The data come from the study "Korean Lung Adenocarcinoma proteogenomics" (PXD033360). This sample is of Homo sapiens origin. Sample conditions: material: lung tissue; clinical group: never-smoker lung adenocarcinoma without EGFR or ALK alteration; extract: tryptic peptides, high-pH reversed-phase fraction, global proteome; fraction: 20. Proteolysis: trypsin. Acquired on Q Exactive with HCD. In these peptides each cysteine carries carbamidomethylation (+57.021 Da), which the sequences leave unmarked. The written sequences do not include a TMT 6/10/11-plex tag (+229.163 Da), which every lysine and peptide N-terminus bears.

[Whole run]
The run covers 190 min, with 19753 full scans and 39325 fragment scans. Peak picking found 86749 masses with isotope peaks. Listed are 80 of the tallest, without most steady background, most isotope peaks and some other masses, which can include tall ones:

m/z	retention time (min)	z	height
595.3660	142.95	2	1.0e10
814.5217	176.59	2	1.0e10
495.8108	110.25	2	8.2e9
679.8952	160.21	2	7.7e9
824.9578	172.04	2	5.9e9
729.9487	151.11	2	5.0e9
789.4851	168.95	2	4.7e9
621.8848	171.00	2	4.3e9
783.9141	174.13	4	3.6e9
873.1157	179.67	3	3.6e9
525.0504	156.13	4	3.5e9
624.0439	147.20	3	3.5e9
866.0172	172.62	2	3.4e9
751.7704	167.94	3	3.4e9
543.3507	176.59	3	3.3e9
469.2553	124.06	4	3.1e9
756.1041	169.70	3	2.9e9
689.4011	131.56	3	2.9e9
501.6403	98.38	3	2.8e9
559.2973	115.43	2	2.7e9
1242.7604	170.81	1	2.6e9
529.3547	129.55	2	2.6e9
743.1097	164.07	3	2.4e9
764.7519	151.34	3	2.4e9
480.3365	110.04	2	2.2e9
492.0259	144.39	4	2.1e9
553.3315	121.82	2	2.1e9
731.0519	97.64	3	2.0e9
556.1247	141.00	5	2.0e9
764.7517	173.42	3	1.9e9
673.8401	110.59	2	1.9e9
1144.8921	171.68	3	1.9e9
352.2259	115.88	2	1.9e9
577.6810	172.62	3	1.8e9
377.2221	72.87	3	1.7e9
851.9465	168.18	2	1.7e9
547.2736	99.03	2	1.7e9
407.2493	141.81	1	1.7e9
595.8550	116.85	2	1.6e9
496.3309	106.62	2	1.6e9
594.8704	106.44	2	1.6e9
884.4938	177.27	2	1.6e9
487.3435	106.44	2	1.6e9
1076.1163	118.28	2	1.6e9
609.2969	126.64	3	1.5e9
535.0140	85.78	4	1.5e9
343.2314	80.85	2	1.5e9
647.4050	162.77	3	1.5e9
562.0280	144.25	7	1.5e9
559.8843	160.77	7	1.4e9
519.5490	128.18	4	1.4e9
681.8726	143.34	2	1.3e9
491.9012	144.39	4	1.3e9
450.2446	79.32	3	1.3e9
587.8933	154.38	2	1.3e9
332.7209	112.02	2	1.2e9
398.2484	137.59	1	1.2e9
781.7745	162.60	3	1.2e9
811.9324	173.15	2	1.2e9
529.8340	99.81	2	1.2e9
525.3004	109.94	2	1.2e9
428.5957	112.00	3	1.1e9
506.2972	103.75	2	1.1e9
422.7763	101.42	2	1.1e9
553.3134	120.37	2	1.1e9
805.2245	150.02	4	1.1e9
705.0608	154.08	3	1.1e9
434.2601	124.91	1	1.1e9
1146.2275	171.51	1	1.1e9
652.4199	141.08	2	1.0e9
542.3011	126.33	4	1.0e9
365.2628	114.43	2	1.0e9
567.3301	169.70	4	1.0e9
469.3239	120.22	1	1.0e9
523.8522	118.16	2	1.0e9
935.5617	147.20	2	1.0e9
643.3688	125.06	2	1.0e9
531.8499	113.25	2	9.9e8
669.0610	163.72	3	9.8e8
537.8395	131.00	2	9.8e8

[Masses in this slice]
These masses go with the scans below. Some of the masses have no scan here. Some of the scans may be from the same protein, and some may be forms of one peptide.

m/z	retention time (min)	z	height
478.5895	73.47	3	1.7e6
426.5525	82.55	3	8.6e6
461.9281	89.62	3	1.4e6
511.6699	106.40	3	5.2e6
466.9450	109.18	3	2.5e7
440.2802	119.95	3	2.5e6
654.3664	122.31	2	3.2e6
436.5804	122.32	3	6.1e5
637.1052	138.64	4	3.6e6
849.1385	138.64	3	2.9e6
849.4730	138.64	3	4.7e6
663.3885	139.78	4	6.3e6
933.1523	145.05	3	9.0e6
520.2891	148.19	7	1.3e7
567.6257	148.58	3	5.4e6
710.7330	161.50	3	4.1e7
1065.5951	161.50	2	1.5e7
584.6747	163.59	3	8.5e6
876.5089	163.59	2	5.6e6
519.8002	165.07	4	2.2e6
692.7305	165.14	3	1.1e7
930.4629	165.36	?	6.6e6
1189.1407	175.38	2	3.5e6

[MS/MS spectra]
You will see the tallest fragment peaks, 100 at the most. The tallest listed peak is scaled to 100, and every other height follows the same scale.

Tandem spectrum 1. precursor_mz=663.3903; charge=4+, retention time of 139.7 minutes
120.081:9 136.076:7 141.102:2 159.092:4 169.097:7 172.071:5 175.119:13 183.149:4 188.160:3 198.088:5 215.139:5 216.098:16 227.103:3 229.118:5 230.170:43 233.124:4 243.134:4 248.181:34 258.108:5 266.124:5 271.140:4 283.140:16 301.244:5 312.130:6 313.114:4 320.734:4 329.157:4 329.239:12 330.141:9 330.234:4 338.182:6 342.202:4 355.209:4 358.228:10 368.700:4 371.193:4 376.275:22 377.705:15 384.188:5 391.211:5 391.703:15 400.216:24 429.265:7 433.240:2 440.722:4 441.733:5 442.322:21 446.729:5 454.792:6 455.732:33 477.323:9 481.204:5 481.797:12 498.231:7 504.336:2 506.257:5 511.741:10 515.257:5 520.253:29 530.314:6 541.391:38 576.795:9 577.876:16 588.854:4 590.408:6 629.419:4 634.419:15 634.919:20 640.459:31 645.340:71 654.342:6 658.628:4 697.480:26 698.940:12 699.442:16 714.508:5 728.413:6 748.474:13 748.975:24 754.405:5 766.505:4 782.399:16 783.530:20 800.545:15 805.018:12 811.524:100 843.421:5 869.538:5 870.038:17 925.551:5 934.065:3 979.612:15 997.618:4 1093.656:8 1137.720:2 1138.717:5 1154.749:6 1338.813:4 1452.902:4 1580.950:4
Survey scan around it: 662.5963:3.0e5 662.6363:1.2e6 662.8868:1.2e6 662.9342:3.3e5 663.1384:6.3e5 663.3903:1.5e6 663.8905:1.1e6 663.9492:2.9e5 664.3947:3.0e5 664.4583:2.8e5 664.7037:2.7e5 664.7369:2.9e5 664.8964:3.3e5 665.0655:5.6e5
Leading candidate: unassigned

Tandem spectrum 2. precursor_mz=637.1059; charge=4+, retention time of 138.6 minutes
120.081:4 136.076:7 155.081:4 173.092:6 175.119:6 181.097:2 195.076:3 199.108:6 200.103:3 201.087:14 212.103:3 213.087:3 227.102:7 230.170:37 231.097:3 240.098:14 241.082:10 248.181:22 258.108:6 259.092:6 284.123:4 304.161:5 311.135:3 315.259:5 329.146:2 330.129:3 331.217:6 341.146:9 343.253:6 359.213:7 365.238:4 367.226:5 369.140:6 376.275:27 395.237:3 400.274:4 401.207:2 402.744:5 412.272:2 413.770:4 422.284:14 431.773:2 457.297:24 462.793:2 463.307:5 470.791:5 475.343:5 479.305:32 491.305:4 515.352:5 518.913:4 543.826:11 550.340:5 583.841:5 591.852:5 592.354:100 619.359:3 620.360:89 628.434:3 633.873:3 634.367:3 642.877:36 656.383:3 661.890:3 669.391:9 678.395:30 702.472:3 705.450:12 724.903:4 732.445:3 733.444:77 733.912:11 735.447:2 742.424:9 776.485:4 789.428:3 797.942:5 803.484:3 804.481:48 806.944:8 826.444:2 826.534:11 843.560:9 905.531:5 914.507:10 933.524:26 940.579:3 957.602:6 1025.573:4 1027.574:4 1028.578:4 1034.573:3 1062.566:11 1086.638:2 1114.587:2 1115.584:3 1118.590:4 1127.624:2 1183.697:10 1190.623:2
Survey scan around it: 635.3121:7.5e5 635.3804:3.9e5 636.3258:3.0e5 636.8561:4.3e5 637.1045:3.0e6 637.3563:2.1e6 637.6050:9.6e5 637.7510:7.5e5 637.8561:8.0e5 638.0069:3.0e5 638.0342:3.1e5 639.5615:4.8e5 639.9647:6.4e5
Leading candidate: LGGYLAEEQATPENPTIRK
Match probability: 99%
Runners-up: none
Source protein: DnaJ homolog subfamily C member 13 (DNAJC13, O75165)
Annotated peaks: 136.08 is immonium Y, 155.08 is internal AT-H2O, 173.09 is internal AT, 181.10 is internal TP-H2O, 199.11 is internal TP, 200.10 is internal QA, 201.09 is internal AE, 212.10 is internal NP, 227.10 is internal PE, 230.17 is tag ion, 231.10 is internal EE-CO, 240.10 is internal EQ-H2O, 241.08 is internal EE-H2O, 258.11 is internal EQ, 259.09 is internal EE, 311.14 is internal EQA-H2O, 315.26 is a1, 329.15 is internal EQA, 330.13 is internal AEE, 341.15 is internal PEN, 343.25 is b1, 376.28 is y1, 395.24 is y8^3, 400.27 is b2, 413.77 is y5-NH3^2, 422.28 is y5^2, 457.30 is b3, 470.79 is y6-NH3^2, 479.31 is y6^2, 515.35 is y2-NH3, 543.83 is y7^2, 583.84 is y8-NH3^2, 592.35 is y8^2, 620.36 is b4, 628.43 is y3-NH3, 633.87 is y9-H2O^2, 634.37 is y9-NH3^2, 642.88 is y9^2, 669.39 is y10-H2O^2, 678.40 is y10^2, 705.45 is a5, 733.44 is b5, 733.91 is y11-NH3^2, 742.42 is y11^2, 776.49 is a6, 797.94 is y12-H2O^2, 804.48 is b6, 806.94 is y12^2, 826.53 is y5-NH3, 843.56 is y5, 905.53 is a7, 933.52 is b7, 940.58 is y6-NH3, 957.60 is y6, 1034.57 is a8, 1062.57 is b8, 1086.64 is y7, 1183.70 is y8, 1190.62 is b9

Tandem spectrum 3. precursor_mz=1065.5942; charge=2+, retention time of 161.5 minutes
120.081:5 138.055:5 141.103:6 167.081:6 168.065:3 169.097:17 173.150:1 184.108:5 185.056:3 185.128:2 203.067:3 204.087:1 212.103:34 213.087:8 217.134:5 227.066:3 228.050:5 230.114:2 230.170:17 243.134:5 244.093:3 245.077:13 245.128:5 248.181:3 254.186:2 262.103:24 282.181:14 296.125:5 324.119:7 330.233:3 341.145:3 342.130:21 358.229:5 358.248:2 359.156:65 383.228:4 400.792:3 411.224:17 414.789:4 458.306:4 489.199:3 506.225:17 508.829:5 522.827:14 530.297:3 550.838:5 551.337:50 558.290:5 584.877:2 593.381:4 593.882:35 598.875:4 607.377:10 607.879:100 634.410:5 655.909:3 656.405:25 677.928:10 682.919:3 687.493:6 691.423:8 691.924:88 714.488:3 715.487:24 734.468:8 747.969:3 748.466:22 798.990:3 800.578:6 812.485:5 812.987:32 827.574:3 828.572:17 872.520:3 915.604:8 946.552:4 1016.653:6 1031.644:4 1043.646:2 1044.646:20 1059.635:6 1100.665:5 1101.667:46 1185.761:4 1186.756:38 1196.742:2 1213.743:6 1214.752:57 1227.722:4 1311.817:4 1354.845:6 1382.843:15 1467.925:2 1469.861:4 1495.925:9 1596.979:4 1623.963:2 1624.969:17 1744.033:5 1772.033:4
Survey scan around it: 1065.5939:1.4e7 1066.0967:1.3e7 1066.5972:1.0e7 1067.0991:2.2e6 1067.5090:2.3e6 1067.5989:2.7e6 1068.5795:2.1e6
Leading candidate: QKISEGLPALEFPNE
Match probability: 99%
Runners-up: none
Source protein: Complement component C9 (C9, P02748)
Annotated peaks: 120.08 is immonium F, 141.10 is internal PA-CO, 169.10 is internal PA, 184.11 is internal PN-CO, 185.13 is internal AL, 212.10 is internal PN, 217.13 is internal FP-CO, 230.17 is tag ion, 243.13 is internal LE, 244.09 is y2-H2O, 245.08 is y2-NH3, 245.13 is internal FP, 262.10 is y2, 282.18 is internal LPA, 330.23 is a1, 341.15 is y3-H2O, 342.13 is y3-NH3, 358.23 is b1, 359.16 is y3, 411.22 is internal PALE, 489.20 is y4-NH3, 506.23 is y4, 558.29 is internal PALEF, 598.88 is b7-H2O^2, 607.88 is b7^2, 656.41 is b8^2, 682.92 is b9-H2O^2, 687.49 is a2, 691.92 is b9^2, 715.49 is b2, 748.47 is b10^2, 800.58 is a3, 812.99 is b11^2, 828.57 is b3, 915.60 is b4, 1016.65 is a5, 1044.65 is b5, 1101.67 is b6, 1186.76 is a7, 1196.74 is b7-H2O, 1214.75 is b7, 1354.85 is a9, 1382.84 is b9, 1467.93 is a10, 1495.93 is b10, 1596.98 is a11, 1624.97 is b11, 1744.03 is a12, 1772.03 is b12

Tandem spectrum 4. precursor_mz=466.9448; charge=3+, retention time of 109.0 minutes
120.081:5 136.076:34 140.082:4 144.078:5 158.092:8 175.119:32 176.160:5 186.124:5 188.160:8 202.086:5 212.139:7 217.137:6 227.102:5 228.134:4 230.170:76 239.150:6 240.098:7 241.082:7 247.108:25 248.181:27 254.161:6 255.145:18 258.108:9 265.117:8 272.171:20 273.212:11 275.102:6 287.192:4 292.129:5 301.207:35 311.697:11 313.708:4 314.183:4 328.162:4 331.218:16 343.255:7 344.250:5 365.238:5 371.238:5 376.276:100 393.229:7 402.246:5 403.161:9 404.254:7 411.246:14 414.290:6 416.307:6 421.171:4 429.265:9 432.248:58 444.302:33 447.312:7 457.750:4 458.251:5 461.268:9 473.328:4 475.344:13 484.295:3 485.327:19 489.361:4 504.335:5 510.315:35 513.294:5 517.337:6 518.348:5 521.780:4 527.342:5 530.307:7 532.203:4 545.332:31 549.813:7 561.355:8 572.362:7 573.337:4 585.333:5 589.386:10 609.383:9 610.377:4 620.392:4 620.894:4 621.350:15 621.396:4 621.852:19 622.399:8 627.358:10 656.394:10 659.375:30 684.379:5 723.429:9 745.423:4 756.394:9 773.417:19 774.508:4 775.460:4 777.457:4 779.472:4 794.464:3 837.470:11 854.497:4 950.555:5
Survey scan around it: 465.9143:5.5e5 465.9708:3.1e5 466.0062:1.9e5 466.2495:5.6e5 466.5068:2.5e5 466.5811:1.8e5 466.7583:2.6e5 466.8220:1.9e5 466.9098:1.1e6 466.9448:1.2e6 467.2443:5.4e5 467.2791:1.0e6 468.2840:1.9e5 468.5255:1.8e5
Leading candidate: AMLNNVVRPR
Match probability: 99%
Runners-up: none
Source protein: Protein HTATIP2 (HTATIP2, Q9BUP3)
Annotated peaks: 158.09 is y1-NH3, 175.12 is y1, 230.17 is tag ion, 254.16 is y2-H2O, 255.15 is y2-NH3, 272.17 is y2, 273.21 is a1, 301.21 is b1, 313.71 is y5^2, 328.16 is internal NNV, 404.25 is a2, 411.25 is y3-NH3, 432.25 is b2, 461.27 is p-NH3^3, 484.30 is y8^2, 510.32 is y4-NH3, 517.34 is a3, 527.34 is y4, 545.33 is b3, 549.81 is y9^2, 609.38 is y5-NH3, 659.38 is b4, 723.43 is y6-NH3, 745.42 is a5, 756.39 is b5-NH3, 773.42 is b5, 837.47 is y7-NH3, 854.50 is y7, 950.56 is y8-NH3

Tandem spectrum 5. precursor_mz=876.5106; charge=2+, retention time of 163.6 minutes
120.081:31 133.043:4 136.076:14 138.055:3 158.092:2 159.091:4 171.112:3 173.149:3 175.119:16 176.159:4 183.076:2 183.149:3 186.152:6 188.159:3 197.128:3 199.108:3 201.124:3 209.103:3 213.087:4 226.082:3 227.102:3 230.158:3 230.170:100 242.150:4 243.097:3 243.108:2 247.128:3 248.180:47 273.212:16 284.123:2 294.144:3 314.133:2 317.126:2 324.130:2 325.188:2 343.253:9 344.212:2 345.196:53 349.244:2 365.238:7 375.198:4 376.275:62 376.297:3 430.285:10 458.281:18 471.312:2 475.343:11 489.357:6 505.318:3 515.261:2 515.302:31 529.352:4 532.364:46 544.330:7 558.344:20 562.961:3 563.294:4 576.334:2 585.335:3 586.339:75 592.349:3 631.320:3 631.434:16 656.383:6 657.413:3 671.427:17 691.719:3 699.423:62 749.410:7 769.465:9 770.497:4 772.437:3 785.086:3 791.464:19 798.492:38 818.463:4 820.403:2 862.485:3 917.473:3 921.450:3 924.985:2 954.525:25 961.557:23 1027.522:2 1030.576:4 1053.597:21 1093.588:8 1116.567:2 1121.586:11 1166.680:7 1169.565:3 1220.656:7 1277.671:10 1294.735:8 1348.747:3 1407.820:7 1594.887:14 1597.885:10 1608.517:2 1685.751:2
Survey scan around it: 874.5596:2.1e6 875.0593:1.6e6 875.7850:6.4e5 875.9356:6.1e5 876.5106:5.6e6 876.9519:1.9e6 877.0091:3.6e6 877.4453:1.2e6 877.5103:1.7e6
Leading candidate: DLGAIVYCVGVK
Match probability: 99%
Runners-up: none
Source protein: Anthrax toxin receptor 1 (ANTXR1, Q9H6X2)
Annotated peaks: 133.04 is immonium C(cam), 136.08 is immonium Y, 171.11 is internal LG, 230.17 is tag ion, 242.15 is internal LGA, 317.13 is internal CVG, 345.20 is b1, 376.28 is y1, 430.29 is a2, 458.28 is b2, 475.34 is y2, 515.30 is b3, 532.36 is y3, 558.34 is a4, 586.34 is b4, 631.43 is y4, 671.43 is a5, 699.42 is b5, 770.50 is a6, 791.46 is y5, 798.49 is b6, 954.53 is y6, 961.56 is b7, 1053.60 is y7, 1093.59 is a8, 1121.59 is b8, 1166.68 is y8, 1220.66 is b9, 1277.67 is b10, 1294.74 is y10, 1407.82 is y11

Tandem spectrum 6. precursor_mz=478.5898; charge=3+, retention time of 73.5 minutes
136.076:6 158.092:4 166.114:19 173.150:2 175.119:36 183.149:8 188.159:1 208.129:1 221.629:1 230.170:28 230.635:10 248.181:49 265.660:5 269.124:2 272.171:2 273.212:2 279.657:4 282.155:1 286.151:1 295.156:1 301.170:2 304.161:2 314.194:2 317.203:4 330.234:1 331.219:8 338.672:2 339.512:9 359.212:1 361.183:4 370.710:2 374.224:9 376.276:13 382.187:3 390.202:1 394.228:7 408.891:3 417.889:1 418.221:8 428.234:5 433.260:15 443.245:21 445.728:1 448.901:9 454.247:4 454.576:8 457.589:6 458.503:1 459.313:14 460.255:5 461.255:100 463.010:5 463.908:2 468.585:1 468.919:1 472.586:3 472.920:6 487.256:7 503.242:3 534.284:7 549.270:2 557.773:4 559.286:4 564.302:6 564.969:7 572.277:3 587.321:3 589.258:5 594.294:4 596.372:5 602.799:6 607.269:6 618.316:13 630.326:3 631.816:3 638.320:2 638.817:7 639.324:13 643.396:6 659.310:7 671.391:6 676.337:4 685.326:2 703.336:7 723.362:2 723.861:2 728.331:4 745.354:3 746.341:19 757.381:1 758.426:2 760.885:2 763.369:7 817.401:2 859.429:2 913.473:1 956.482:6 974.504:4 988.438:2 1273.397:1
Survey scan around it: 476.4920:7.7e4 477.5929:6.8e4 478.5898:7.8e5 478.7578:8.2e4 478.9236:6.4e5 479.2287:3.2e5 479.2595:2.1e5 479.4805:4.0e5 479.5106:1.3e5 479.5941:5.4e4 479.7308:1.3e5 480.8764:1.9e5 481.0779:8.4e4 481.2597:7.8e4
Leading candidate: SGSPISSEERR
Match probability: 99%
Runners-up: none
Source protein: DNA-directed RNA polymerase II subunit GRINL1A (POLR2M, P0CAP2)
Annotated peaks: 158.09 is y1-NH3, 166.11 is y2^2, 175.12 is y1, 221.63 is y3-H2O^2, 230.17 is tag ion, 230.64 is y3^2, 286.15 is y4-H2O^2, 295.16 is y4^2, 314.19 is y2-NH3, 317.20 is b1, 331.22 is y2, 338.67 is y5^2, 374.22 is b2, 382.19 is y6^2, 433.26 is a3, 443.25 is b3-H2O, 461.26 is b3, 472.59 is p-H2O^3, 472.92 is p-H2O^3 13C, 487.26 is y8^2, 559.29 is y10^2, 572.28 is y4-NH3, 630.33 is b10^2, 643.40 is a5, 659.31 is y5-NH3, 671.39 is b5, 676.34 is y5, 745.35 is y6-H2O, 746.34 is y6-NH3, 758.43 is b6, 763.37 is y6, 859.43 is y7-NH3, 956.48 is b8-H2O, 974.50 is b8

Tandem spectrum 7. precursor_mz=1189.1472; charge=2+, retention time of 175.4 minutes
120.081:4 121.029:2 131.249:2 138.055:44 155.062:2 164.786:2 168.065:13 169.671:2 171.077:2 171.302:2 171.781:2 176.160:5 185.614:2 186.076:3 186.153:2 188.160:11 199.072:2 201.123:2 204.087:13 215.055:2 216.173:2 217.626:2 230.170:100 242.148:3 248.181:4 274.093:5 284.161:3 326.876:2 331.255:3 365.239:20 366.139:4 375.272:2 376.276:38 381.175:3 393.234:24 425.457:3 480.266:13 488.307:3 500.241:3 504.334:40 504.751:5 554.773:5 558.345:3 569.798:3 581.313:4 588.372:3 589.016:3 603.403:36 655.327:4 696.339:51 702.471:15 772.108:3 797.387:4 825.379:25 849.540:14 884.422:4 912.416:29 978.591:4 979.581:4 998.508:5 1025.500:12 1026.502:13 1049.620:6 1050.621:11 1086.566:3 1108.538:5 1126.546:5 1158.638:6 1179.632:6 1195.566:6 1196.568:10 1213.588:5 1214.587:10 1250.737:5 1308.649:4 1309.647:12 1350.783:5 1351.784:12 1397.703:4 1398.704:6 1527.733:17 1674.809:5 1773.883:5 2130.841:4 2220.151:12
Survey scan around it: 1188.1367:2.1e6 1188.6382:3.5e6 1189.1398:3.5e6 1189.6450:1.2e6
Leading candidate: YSTDESITSLAEFVVQK isolated at M+2
Match probability: 99%
Runners-up: none
Source protein: DnaJ homolog subfamily C member 13 (DNAJC13, O75165)
Annotated peaks: 120.08 is immonium F, 201.12 is internal SI, 230.17 is tag ion, 365.24 is a1, 376.28 is y1, 393.23 is b1, 480.27 is b2, 504.33 is y2, 581.31 is b3, 603.40 is y3, 696.34 is b4, 702.47 is y4, 797.39 is a5, 825.38 is b5, 849.54 is y5, 884.42 is a6, 912.42 is b6, 978.59 is y6, 1025.50 is b7, 1026.50 is b7 13C, 1049.62 is y7, 1050.62 is y7 13C, 1108.54 is b8-H2O, 1126.55 is b8, 1179.63 is p-NH3^2, 1195.57 is b9-H2O, 1196.57 is b9-H2O 13C, 1213.59 is b9, 1214.59 is b9 13C, 1308.65 is b10-H2O, 1309.65 is b10-H2O 13C, 1350.78 is y10, 1351.78 is y10 13C, 1397.70 is b11, 1398.70 is b11 13C

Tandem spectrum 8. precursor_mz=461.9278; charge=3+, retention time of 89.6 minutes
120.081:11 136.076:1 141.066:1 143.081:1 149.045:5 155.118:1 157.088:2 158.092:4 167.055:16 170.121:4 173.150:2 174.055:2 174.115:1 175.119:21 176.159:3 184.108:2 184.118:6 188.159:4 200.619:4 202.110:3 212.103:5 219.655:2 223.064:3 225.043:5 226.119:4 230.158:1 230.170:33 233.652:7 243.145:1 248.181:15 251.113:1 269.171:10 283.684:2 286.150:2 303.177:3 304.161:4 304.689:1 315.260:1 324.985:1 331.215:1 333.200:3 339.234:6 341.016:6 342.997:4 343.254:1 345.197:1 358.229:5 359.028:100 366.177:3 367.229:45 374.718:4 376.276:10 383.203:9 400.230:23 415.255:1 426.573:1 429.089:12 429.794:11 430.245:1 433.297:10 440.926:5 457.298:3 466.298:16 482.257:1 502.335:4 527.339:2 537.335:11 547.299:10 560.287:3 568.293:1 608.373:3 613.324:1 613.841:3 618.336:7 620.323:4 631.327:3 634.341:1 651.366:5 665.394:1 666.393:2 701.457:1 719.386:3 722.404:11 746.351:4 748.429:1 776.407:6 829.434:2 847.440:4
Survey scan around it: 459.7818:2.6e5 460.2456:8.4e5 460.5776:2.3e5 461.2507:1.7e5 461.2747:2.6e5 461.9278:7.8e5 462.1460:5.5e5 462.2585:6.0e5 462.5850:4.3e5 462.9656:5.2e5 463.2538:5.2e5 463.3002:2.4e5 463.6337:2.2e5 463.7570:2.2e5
Leading candidate: HVAAGTAFPQR
Match probability: 99%
Runners-up: none
Source protein: Coiled-coil domain-containing protein 117 (CCDC117, Q8IWD4)
Annotated peaks: 120.08 is immonium F, 158.09 is y1-NH3, 175.12 is y1, 184.12 is b1^2, 200.62 is y3^2, 230.17 is tag ion, 233.65 is b2^2, 269.17 is b3^2, 286.15 is y2-NH3, 303.18 is y2, 304.69 is b4^2, 333.20 is b5^2, 339.23 is a1, 367.23 is b1, 374.72 is b6-H2O^2, 383.20 is y3-NH3, 400.23 is y3, 466.30 is b2, 537.34 is b3, 547.30 is y4, 608.37 is b4, 618.34 is y5, 665.39 is b5, 719.39 is y6, 748.43 is b6-H2O, 776.41 is y7, 829.43 is y8-H2O, 847.44 is y8

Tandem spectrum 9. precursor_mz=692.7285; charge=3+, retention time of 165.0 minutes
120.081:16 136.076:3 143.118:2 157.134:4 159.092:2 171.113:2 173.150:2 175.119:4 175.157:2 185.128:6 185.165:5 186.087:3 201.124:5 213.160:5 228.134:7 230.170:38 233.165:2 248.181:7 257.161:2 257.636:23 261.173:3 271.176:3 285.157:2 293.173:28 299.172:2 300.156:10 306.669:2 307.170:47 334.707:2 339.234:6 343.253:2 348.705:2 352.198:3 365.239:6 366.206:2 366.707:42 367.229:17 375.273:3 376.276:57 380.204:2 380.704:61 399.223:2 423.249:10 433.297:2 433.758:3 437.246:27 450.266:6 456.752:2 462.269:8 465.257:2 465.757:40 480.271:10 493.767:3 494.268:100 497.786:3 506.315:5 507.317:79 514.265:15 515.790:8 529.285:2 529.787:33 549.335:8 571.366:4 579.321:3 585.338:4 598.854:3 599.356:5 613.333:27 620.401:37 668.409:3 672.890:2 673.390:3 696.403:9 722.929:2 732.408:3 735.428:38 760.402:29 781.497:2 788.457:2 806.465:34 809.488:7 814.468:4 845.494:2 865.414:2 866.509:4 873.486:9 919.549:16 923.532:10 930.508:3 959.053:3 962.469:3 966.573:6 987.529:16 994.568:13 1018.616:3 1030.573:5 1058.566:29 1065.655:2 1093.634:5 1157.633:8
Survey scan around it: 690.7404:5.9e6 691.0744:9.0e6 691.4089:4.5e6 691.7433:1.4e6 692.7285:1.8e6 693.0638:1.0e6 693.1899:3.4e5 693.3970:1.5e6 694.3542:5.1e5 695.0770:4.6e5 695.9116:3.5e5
Leading candidate: HM(ox)VFLGGAVLADIMK
Match probability: 99%
Runners-up: none
Source protein: Actin-related protein 2 (ACTR2, P61160)
Annotated peaks: 120.08 is immonium F, 143.12 is internal LG-CO, 157.13 is internal LA-CO, 171.11 is internal LG, 185.13 is internal LA, 185.17 is internal VL-CO, 186.09 is internal GGA, 213.16 is internal VL, 228.13 is internal LGG, 230.17 is tag ion, 257.64 is b2^2, 285.16 is internal GGAV, 299.17 is internal LGGA, 300.16 is internal LAD, 307.17 is b3^2, 339.23 is a1, 367.23 is b1, 376.28 is y1, 380.70 is b4^2, 399.22 is internal VLAD, 437.25 is b5^2, 450.27 is b2-CH4SO, 456.75 is b6-H2O^2, 465.76 is b6^2, 494.27 is b7^2, 507.32 is y2, 514.27 is b2, 529.79 is b8^2, 549.34 is b3-CH4SO, 579.32 is b9^2, 585.34 is a3, 613.33 is b3, 620.40 is y3, 696.40 is b4-CH4SO, 732.41 is a4, 735.43 is y4, 760.40 is b4, 788.46 is y5-H2O, 806.47 is y5, 809.49 is b5-CH4SO, 845.49 is a5, 866.51 is b6-CH4SO, 873.49 is b5, 919.55 is y6, 923.53 is b7-CH4SO, 930.51 is b6, 987.53 is b7, 994.57 is b8-CH4SO, 1018.62 is y7, 1030.57 is a8, 1058.57 is b8, 1093.63 is b9-CH4SO, 1157.63 is b9

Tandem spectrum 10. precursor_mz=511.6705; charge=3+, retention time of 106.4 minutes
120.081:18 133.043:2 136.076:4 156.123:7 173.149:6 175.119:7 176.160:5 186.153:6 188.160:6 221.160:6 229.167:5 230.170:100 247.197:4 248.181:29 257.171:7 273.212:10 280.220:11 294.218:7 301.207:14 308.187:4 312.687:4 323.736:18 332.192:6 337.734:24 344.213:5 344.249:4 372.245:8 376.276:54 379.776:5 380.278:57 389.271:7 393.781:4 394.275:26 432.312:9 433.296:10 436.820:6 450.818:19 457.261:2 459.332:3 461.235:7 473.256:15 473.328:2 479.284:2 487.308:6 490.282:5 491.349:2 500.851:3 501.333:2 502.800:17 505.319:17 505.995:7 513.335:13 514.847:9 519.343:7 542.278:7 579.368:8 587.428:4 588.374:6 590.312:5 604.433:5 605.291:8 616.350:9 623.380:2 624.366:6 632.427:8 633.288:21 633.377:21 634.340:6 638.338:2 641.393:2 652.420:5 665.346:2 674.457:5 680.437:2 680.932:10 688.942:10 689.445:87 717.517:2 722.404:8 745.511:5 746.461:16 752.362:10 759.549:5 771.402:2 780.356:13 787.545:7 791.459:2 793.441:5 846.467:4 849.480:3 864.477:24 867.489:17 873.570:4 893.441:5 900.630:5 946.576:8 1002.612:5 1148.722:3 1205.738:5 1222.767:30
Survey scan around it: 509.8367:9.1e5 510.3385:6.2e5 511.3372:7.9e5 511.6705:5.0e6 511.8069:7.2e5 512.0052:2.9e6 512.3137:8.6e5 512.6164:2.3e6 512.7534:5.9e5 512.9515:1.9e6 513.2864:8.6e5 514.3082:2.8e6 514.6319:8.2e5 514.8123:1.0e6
Leading candidate: KSIIQEK
Match probability: 98%
Runners-up: none
Source protein: Complement component C9 (C9, P02748)
Annotated peaks: 230.17 is tag ion, 294.22 is b1^2, 308.19 is y3-H2O^2, 337.73 is b2^2, 376.28 is y1, 394.28 is b3^2, 450.82 is b4^2, 487.31 is y2-H2O, 505.32 is y2, 506.00 is p-NH3^3, 514.85 is b5^2, 579.37 is b6^2, 587.43 is b1, 616.35 is y3-NH3, 633.38 is y3, 674.46 is b2, 746.46 is y4, 759.55 is a3, 787.55 is b3, 900.63 is b4, 946.58 is y6

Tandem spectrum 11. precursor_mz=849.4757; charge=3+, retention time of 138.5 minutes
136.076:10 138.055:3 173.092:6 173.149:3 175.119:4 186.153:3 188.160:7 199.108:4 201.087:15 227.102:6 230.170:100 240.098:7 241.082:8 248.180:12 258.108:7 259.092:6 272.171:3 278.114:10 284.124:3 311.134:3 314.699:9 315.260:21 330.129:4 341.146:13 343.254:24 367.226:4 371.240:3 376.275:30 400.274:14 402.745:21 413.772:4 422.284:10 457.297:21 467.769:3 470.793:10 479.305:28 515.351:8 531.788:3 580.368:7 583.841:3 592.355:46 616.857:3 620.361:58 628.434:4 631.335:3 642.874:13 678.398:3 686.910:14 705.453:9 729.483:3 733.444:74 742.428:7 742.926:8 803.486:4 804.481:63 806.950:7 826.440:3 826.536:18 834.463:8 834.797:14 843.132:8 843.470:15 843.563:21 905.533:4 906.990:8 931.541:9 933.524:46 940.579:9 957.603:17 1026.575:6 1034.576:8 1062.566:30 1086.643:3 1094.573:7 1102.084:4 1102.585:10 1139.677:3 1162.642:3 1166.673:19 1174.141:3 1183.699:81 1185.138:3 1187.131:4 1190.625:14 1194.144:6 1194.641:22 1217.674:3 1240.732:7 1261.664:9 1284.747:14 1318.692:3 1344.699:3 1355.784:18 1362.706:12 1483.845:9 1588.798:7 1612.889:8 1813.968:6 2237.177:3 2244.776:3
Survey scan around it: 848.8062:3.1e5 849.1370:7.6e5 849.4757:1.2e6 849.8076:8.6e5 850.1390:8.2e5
Leading candidate: LGGYLAEEQATPENPTIRK isolated at M+1
Match probability: 99%
Runners-up: none
Source protein: DnaJ homolog subfamily C member 13 (DNAJC13, O75165)
Annotated peaks: 136.08 is immonium Y, 173.09 is internal AT, 199.11 is internal TP, 201.09 is internal AE, 227.10 is internal PE, 230.17 is tag ion, 240.10 is internal EQ-H2O, 241.08 is internal EE-H2O, 258.11 is internal EQ, 259.09 is internal EE, 278.11 is internal GGY, 315.26 is a1, 330.13 is internal AEE, 341.15 is internal PEN, 343.25 is b1, 371.24 is internal TIR, 376.28 is y1, 400.27 is b2, 413.77 is y5-NH3^2, 422.28 is y5^2, 457.30 is b3, 470.79 is y6-NH3^2, 479.31 is y6^2, 515.35 is y2-NH3, 583.84 is y8-NH3^2, 592.36 is y8^2, 620.36 is b4, 628.43 is y3-NH3, 642.87 is y9^2, 678.40 is y10^2, 705.45 is a5, 729.48 is y4-NH3, 733.44 is b5, 742.43 is y11^2, 742.93 is y11^2 13C, 804.48 is b6, 806.95 is y12^2, 826.54 is y5-NH3, 843.13 is p-H2O^3, 843.47 is p-NH3^3, 843.56 is y5, 905.53 is a7, 906.99 is y14^2, 933.52 is b7, 940.58 is y6-NH3, 957.60 is y6, 1034.58 is a8, 1062.57 is b8, 1086.64 is y7, 1102.08 is y18^2, 1102.59 is y18^2 13C, 1166.67 is y8-NH3, 1183.70 is y8, 1190.63 is b9, 1261.66 is b10, 1284.75 is y9, 1344.70 is b11-H2O, 1355.78 is y10, 1362.71 is b11, 1483.85 is y11, 1588.80 is b13, 1612.89 is y12

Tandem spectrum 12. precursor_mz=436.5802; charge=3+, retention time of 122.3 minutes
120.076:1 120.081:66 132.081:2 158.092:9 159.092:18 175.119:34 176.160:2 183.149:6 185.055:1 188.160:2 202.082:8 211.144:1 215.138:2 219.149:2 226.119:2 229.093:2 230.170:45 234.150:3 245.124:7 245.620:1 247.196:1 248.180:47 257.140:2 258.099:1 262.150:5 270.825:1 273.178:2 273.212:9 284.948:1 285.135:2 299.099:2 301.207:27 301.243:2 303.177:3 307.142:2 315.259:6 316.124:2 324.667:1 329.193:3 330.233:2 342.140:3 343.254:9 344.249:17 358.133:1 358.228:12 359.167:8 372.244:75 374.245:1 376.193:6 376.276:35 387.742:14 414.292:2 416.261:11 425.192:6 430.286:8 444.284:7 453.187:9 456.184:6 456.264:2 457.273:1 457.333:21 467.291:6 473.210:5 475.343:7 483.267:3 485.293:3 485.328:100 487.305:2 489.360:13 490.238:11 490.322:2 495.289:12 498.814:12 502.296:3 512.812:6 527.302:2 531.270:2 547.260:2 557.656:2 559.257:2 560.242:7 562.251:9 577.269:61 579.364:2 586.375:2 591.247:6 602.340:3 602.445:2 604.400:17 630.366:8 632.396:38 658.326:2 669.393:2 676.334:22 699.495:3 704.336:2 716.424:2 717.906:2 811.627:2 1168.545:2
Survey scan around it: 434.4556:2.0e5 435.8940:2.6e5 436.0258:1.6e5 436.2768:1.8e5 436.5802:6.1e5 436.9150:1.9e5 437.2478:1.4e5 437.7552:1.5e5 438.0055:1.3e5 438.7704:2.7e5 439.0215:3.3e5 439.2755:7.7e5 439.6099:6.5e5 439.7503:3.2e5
Leading candidate: AALFVSNNSR
Match probability: 99%
Runners-up: none
Source protein: Chronophin (PDXP, Q96GD0)
Annotated peaks: 120.08 is immonium F, 158.09 is y1-NH3, 175.12 is y1, 202.08 is internal SN, 229.09 is internal NN, 230.17 is tag ion, 245.12 is y2-NH3, 245.62 is y4^2, 262.15 is y2, 273.21 is a1, 301.21 is b1, 316.12 is internal SNN, 344.25 is a2, 359.17 is y3-NH3, 372.24 is b2, 376.19 is y3, 457.33 is a3, 473.21 is y4-NH3, 485.33 is b3, 490.24 is y4, 559.26 is y5-H2O, 560.24 is y5-NH3, 577.27 is y5, 604.40 is a4, 632.40 is b4, 658.33 is y6-H2O, 676.33 is y6

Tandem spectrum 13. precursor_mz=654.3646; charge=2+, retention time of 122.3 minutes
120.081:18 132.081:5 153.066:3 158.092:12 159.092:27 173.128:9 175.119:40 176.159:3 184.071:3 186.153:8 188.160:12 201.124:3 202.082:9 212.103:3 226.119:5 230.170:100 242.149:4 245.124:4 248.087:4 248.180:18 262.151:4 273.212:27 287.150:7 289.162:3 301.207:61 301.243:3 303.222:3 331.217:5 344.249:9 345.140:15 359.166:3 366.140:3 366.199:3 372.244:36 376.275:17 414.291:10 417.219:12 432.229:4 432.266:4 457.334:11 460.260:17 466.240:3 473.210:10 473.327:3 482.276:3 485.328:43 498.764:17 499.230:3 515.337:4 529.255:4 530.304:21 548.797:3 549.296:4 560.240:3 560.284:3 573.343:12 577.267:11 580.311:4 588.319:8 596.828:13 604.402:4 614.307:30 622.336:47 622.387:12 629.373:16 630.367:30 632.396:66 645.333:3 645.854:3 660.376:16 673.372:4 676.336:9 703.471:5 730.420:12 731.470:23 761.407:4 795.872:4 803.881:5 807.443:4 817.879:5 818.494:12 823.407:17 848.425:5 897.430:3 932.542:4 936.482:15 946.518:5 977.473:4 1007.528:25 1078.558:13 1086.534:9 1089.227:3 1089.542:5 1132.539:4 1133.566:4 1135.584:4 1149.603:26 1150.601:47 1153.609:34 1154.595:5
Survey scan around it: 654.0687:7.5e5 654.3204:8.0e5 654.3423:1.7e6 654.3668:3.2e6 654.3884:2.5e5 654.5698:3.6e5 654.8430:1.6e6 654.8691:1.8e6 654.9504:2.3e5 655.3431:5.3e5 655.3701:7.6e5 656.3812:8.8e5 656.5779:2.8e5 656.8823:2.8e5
The same neutral mass as scan 12, at another charge and at about the same time. The peaks in common include scan 12's b1, b2, b3, b4, y1, y2, y5 and y6.
Leading candidate: AALFVSNNSR
Match probability: 99%
Runners-up: none
Source protein: Chronophin (PDXP, Q96GD0)
Annotated peaks: 120.08 is immonium F, 158.09 is y1-NH3, 175.12 is y1, 230.17 is tag ion, 245.12 is y2-NH3, 262.15 is y2, 273.21 is a1, 301.21 is b1, 344.25 is a2, 359.17 is y3-NH3, 372.24 is b2, 457.33 is a3, 473.21 is y4-NH3, 485.33 is b3, 560.24 is y5-NH3, 577.27 is y5, 604.40 is a4, 632.40 is b4, 645.85 is p-NH3^2, 676.34 is y6, 703.47 is a5, 731.47 is b5, 818.49 is b6, 823.41 is y7, 932.54 is b7, 936.48 is y8, 1007.53 is y9

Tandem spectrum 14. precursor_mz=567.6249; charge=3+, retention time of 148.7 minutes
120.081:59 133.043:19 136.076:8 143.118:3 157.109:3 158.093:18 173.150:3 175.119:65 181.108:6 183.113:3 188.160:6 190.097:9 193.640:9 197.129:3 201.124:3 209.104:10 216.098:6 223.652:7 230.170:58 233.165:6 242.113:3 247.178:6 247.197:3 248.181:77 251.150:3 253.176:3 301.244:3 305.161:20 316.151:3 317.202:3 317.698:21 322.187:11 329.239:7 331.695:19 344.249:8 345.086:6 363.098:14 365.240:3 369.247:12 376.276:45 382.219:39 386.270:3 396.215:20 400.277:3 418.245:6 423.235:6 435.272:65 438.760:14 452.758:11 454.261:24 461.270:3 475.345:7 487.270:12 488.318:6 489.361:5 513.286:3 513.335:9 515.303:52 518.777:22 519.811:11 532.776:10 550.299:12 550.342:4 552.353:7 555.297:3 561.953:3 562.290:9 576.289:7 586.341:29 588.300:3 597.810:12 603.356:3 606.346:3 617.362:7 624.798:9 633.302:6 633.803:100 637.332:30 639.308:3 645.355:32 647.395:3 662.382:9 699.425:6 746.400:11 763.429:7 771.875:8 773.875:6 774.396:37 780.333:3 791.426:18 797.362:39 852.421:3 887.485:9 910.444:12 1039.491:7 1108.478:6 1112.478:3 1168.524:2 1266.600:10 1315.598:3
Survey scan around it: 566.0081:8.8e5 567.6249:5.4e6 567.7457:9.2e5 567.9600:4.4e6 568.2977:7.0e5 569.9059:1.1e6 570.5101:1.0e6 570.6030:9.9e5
Leading candidate: RFEELCSDLFR
Match probability: 99%
Runners-up: none
Source protein: Heat shock 70 kDa protein 1A (HSPA1A, P0DMV8) (or a close relative)
Annotated peaks: 120.08 is immonium F, 133.04 is immonium C(cam), 157.11 is y1-H2O, 158.09 is y1-NH3, 175.12 is y1, 193.64 is b1^2, 230.17 is tag ion, 305.16 is y2-NH3, 316.15 is internal SDL, 322.19 is y2, 331.70 is b3^2, 345.09 is internal CSD-H2O, 363.10 is internal CSD, 386.27 is b1, 396.22 is b4^2, 418.25 is y3-NH3, 435.27 is y3, 452.76 is b5^2, 532.78 is b6^2, 550.30 is y4, 561.95 is p-NH3^3, 576.29 is b7^2, 624.80 is b8-H2O^2, 633.80 is b8^2, 637.33 is y5, 645.36 is b3-NH3, 662.38 is b3, 763.43 is a4, 774.40 is b4-NH3, 780.33 is y6-NH3, 791.43 is b4, 797.36 is y6, 887.49 is b5-NH3, 910.44 is y7, 1039.49 is y8, 1168.52 is y9, 1266.60 is b8, 1315.60 is y10

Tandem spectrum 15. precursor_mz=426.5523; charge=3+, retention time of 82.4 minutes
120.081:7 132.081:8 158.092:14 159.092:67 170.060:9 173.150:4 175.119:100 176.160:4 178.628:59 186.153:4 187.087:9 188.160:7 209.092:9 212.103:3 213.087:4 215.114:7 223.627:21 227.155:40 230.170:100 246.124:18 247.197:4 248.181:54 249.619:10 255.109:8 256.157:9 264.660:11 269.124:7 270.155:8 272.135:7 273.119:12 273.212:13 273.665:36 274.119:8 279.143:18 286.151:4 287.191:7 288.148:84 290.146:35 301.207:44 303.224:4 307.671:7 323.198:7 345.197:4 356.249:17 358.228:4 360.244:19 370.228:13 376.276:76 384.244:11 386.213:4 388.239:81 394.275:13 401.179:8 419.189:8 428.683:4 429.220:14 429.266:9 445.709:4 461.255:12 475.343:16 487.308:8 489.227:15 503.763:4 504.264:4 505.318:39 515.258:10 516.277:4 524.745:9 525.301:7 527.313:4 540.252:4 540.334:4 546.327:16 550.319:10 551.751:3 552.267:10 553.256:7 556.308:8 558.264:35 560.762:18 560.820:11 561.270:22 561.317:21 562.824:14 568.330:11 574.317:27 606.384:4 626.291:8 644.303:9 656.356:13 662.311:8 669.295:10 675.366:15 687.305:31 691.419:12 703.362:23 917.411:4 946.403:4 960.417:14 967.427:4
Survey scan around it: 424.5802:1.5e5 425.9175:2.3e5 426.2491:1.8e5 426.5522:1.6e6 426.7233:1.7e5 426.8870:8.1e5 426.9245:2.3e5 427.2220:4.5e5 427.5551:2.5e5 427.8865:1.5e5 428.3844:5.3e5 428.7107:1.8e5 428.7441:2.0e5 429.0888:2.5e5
Leading candidate: ASWEERDR
Match probability: 99%
Runners-up: none
Source protein: Small ribosomal subunit protein mS22 (MRPS22, P82650)
Annotated peaks: 158.09 is y1-NH3, 159.09 is immonium W, 175.12 is y1, 215.11 is y3-NH3^2, 223.63 is y3^2, 230.17 is tag ion, 246.12 is internal SW-CO, 272.14 is y2-H2O, 273.12 is y2-NH3, 273.21 is a1, 274.12 is internal SW, 279.14 is y4-H2O^2, 286.15 is internal ER, 288.15 is y4^2, 290.15 is y2, 301.21 is b1, 360.24 is a2, 370.23 is b2-H2O, 388.24 is b2, 401.18 is internal ERD, 429.22 is y3-NH3, 445.71 is y6^2, 489.23 is y7^2, 546.33 is a3, 552.27 is b7^2, 556.31 is b3-H2O, 558.26 is y4-NH3, 574.32 is b3, 675.37 is a4, 687.31 is y5-NH3, 703.36 is b4, 960.42 is y7-NH3

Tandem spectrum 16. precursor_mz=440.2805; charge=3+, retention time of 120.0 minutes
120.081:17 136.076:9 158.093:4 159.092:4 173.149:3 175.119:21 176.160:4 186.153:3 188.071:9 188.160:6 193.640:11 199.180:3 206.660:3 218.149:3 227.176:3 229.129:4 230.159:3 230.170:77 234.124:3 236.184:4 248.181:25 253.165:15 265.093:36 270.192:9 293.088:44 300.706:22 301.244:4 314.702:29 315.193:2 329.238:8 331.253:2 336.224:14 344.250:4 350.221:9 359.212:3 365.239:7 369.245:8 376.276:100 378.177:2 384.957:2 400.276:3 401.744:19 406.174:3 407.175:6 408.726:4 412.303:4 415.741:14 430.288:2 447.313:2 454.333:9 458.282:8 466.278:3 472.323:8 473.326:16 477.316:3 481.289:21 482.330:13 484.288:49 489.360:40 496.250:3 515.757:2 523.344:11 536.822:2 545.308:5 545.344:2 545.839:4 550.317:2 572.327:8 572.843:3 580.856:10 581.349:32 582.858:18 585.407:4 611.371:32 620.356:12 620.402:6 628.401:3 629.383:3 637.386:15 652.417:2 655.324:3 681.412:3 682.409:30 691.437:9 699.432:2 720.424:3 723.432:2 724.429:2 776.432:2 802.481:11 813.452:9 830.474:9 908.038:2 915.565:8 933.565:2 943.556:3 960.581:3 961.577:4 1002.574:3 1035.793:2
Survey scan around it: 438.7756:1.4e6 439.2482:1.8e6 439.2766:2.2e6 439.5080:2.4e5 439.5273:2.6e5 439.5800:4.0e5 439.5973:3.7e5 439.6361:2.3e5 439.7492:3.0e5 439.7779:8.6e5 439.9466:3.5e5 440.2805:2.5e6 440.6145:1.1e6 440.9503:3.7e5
Leading candidate: RLEAMLK
Match probability: 98%
Runners-up: none
Source protein: Kinectin (KTN1, Q86UP2)
Annotated peaks: 193.64 is b1^2, 230.17 is tag ion, 314.70 is b3^2, 350.22 is b4^2, 376.28 is y1, 415.74 is b5^2, 458.28 is y6-H2O^2, 482.33 is b2-NH3, 489.36 is y2, 611.37 is b3-NH3, 620.40 is y3, 628.40 is b3, 682.41 is b4-NH3, 691.44 is y4, 699.43 is b4, 802.48 is a5, 813.45 is b5-NH3, 830.47 is b5, 915.57 is a6, 933.57 is y6, 943.56 is b6

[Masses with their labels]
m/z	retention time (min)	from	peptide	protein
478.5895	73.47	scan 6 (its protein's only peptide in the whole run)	SGSPISSEERR	POLR2M (rests on one peptide)
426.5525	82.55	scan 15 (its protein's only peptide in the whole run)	ASWEERDR	MRPS22 (rests on one peptide)
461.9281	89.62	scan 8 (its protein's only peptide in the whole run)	HVAAGTAFPQR	CCDC117 (rests on one peptide)
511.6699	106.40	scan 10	KSIIQEK	C9
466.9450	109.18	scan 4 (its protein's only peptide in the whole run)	AMLNNVVRPR	HTATIP2 (rests on one peptide)
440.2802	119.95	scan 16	RLEAMLK	KTN1
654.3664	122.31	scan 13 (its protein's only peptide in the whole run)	AALFVSNNSR	PDXP (rests on one peptide)
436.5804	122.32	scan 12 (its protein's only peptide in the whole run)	AALFVSNNSR	PDXP (rests on one peptide)
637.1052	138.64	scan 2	LGGYLAEEQATPENPTIRK	DNAJC13
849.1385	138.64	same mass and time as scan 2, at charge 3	LGGYLAEEQATPENPTIRK	DNAJC13
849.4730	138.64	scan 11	LGGYLAEEQATPENPTIRK isolated at M+1	DNAJC13
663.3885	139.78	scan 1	not assigned	-
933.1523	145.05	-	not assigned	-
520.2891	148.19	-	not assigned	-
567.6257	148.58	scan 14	RFEELCSDLFR	HSPA1A (or a close relative)
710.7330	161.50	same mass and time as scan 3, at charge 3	QKISEGLPALEFPNE	C9
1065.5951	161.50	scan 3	QKISEGLPALEFPNE	C9
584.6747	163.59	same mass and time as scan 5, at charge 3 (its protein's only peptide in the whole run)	DLGAIVYCVGVK	ANTXR1 (rests on one peptide)
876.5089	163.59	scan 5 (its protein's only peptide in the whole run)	DLGAIVYCVGVK	ANTXR1 (rests on one peptide)
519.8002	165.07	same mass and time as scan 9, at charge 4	HM(ox)VFLGGAVLADIMK	ACTR2
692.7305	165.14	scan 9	HM(ox)VFLGGAVLADIMK	ACTR2
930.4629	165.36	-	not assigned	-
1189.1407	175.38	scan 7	YSTDESITSLAEFVVQK isolated at M+2	DNAJC13

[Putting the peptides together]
- Scans 2, 7 and 11: 2 peptides of DnaJ homolog subfamily C member 13 (DNAJC13, O75165). These scans cover residues 226-242 and 1589-1607 of its 2243 residues.
- Scans 3 and 10: 2 peptides of Complement component C9 (C9, P02748). These scans cover residues 225-231 and 544-558 of its 559 residues.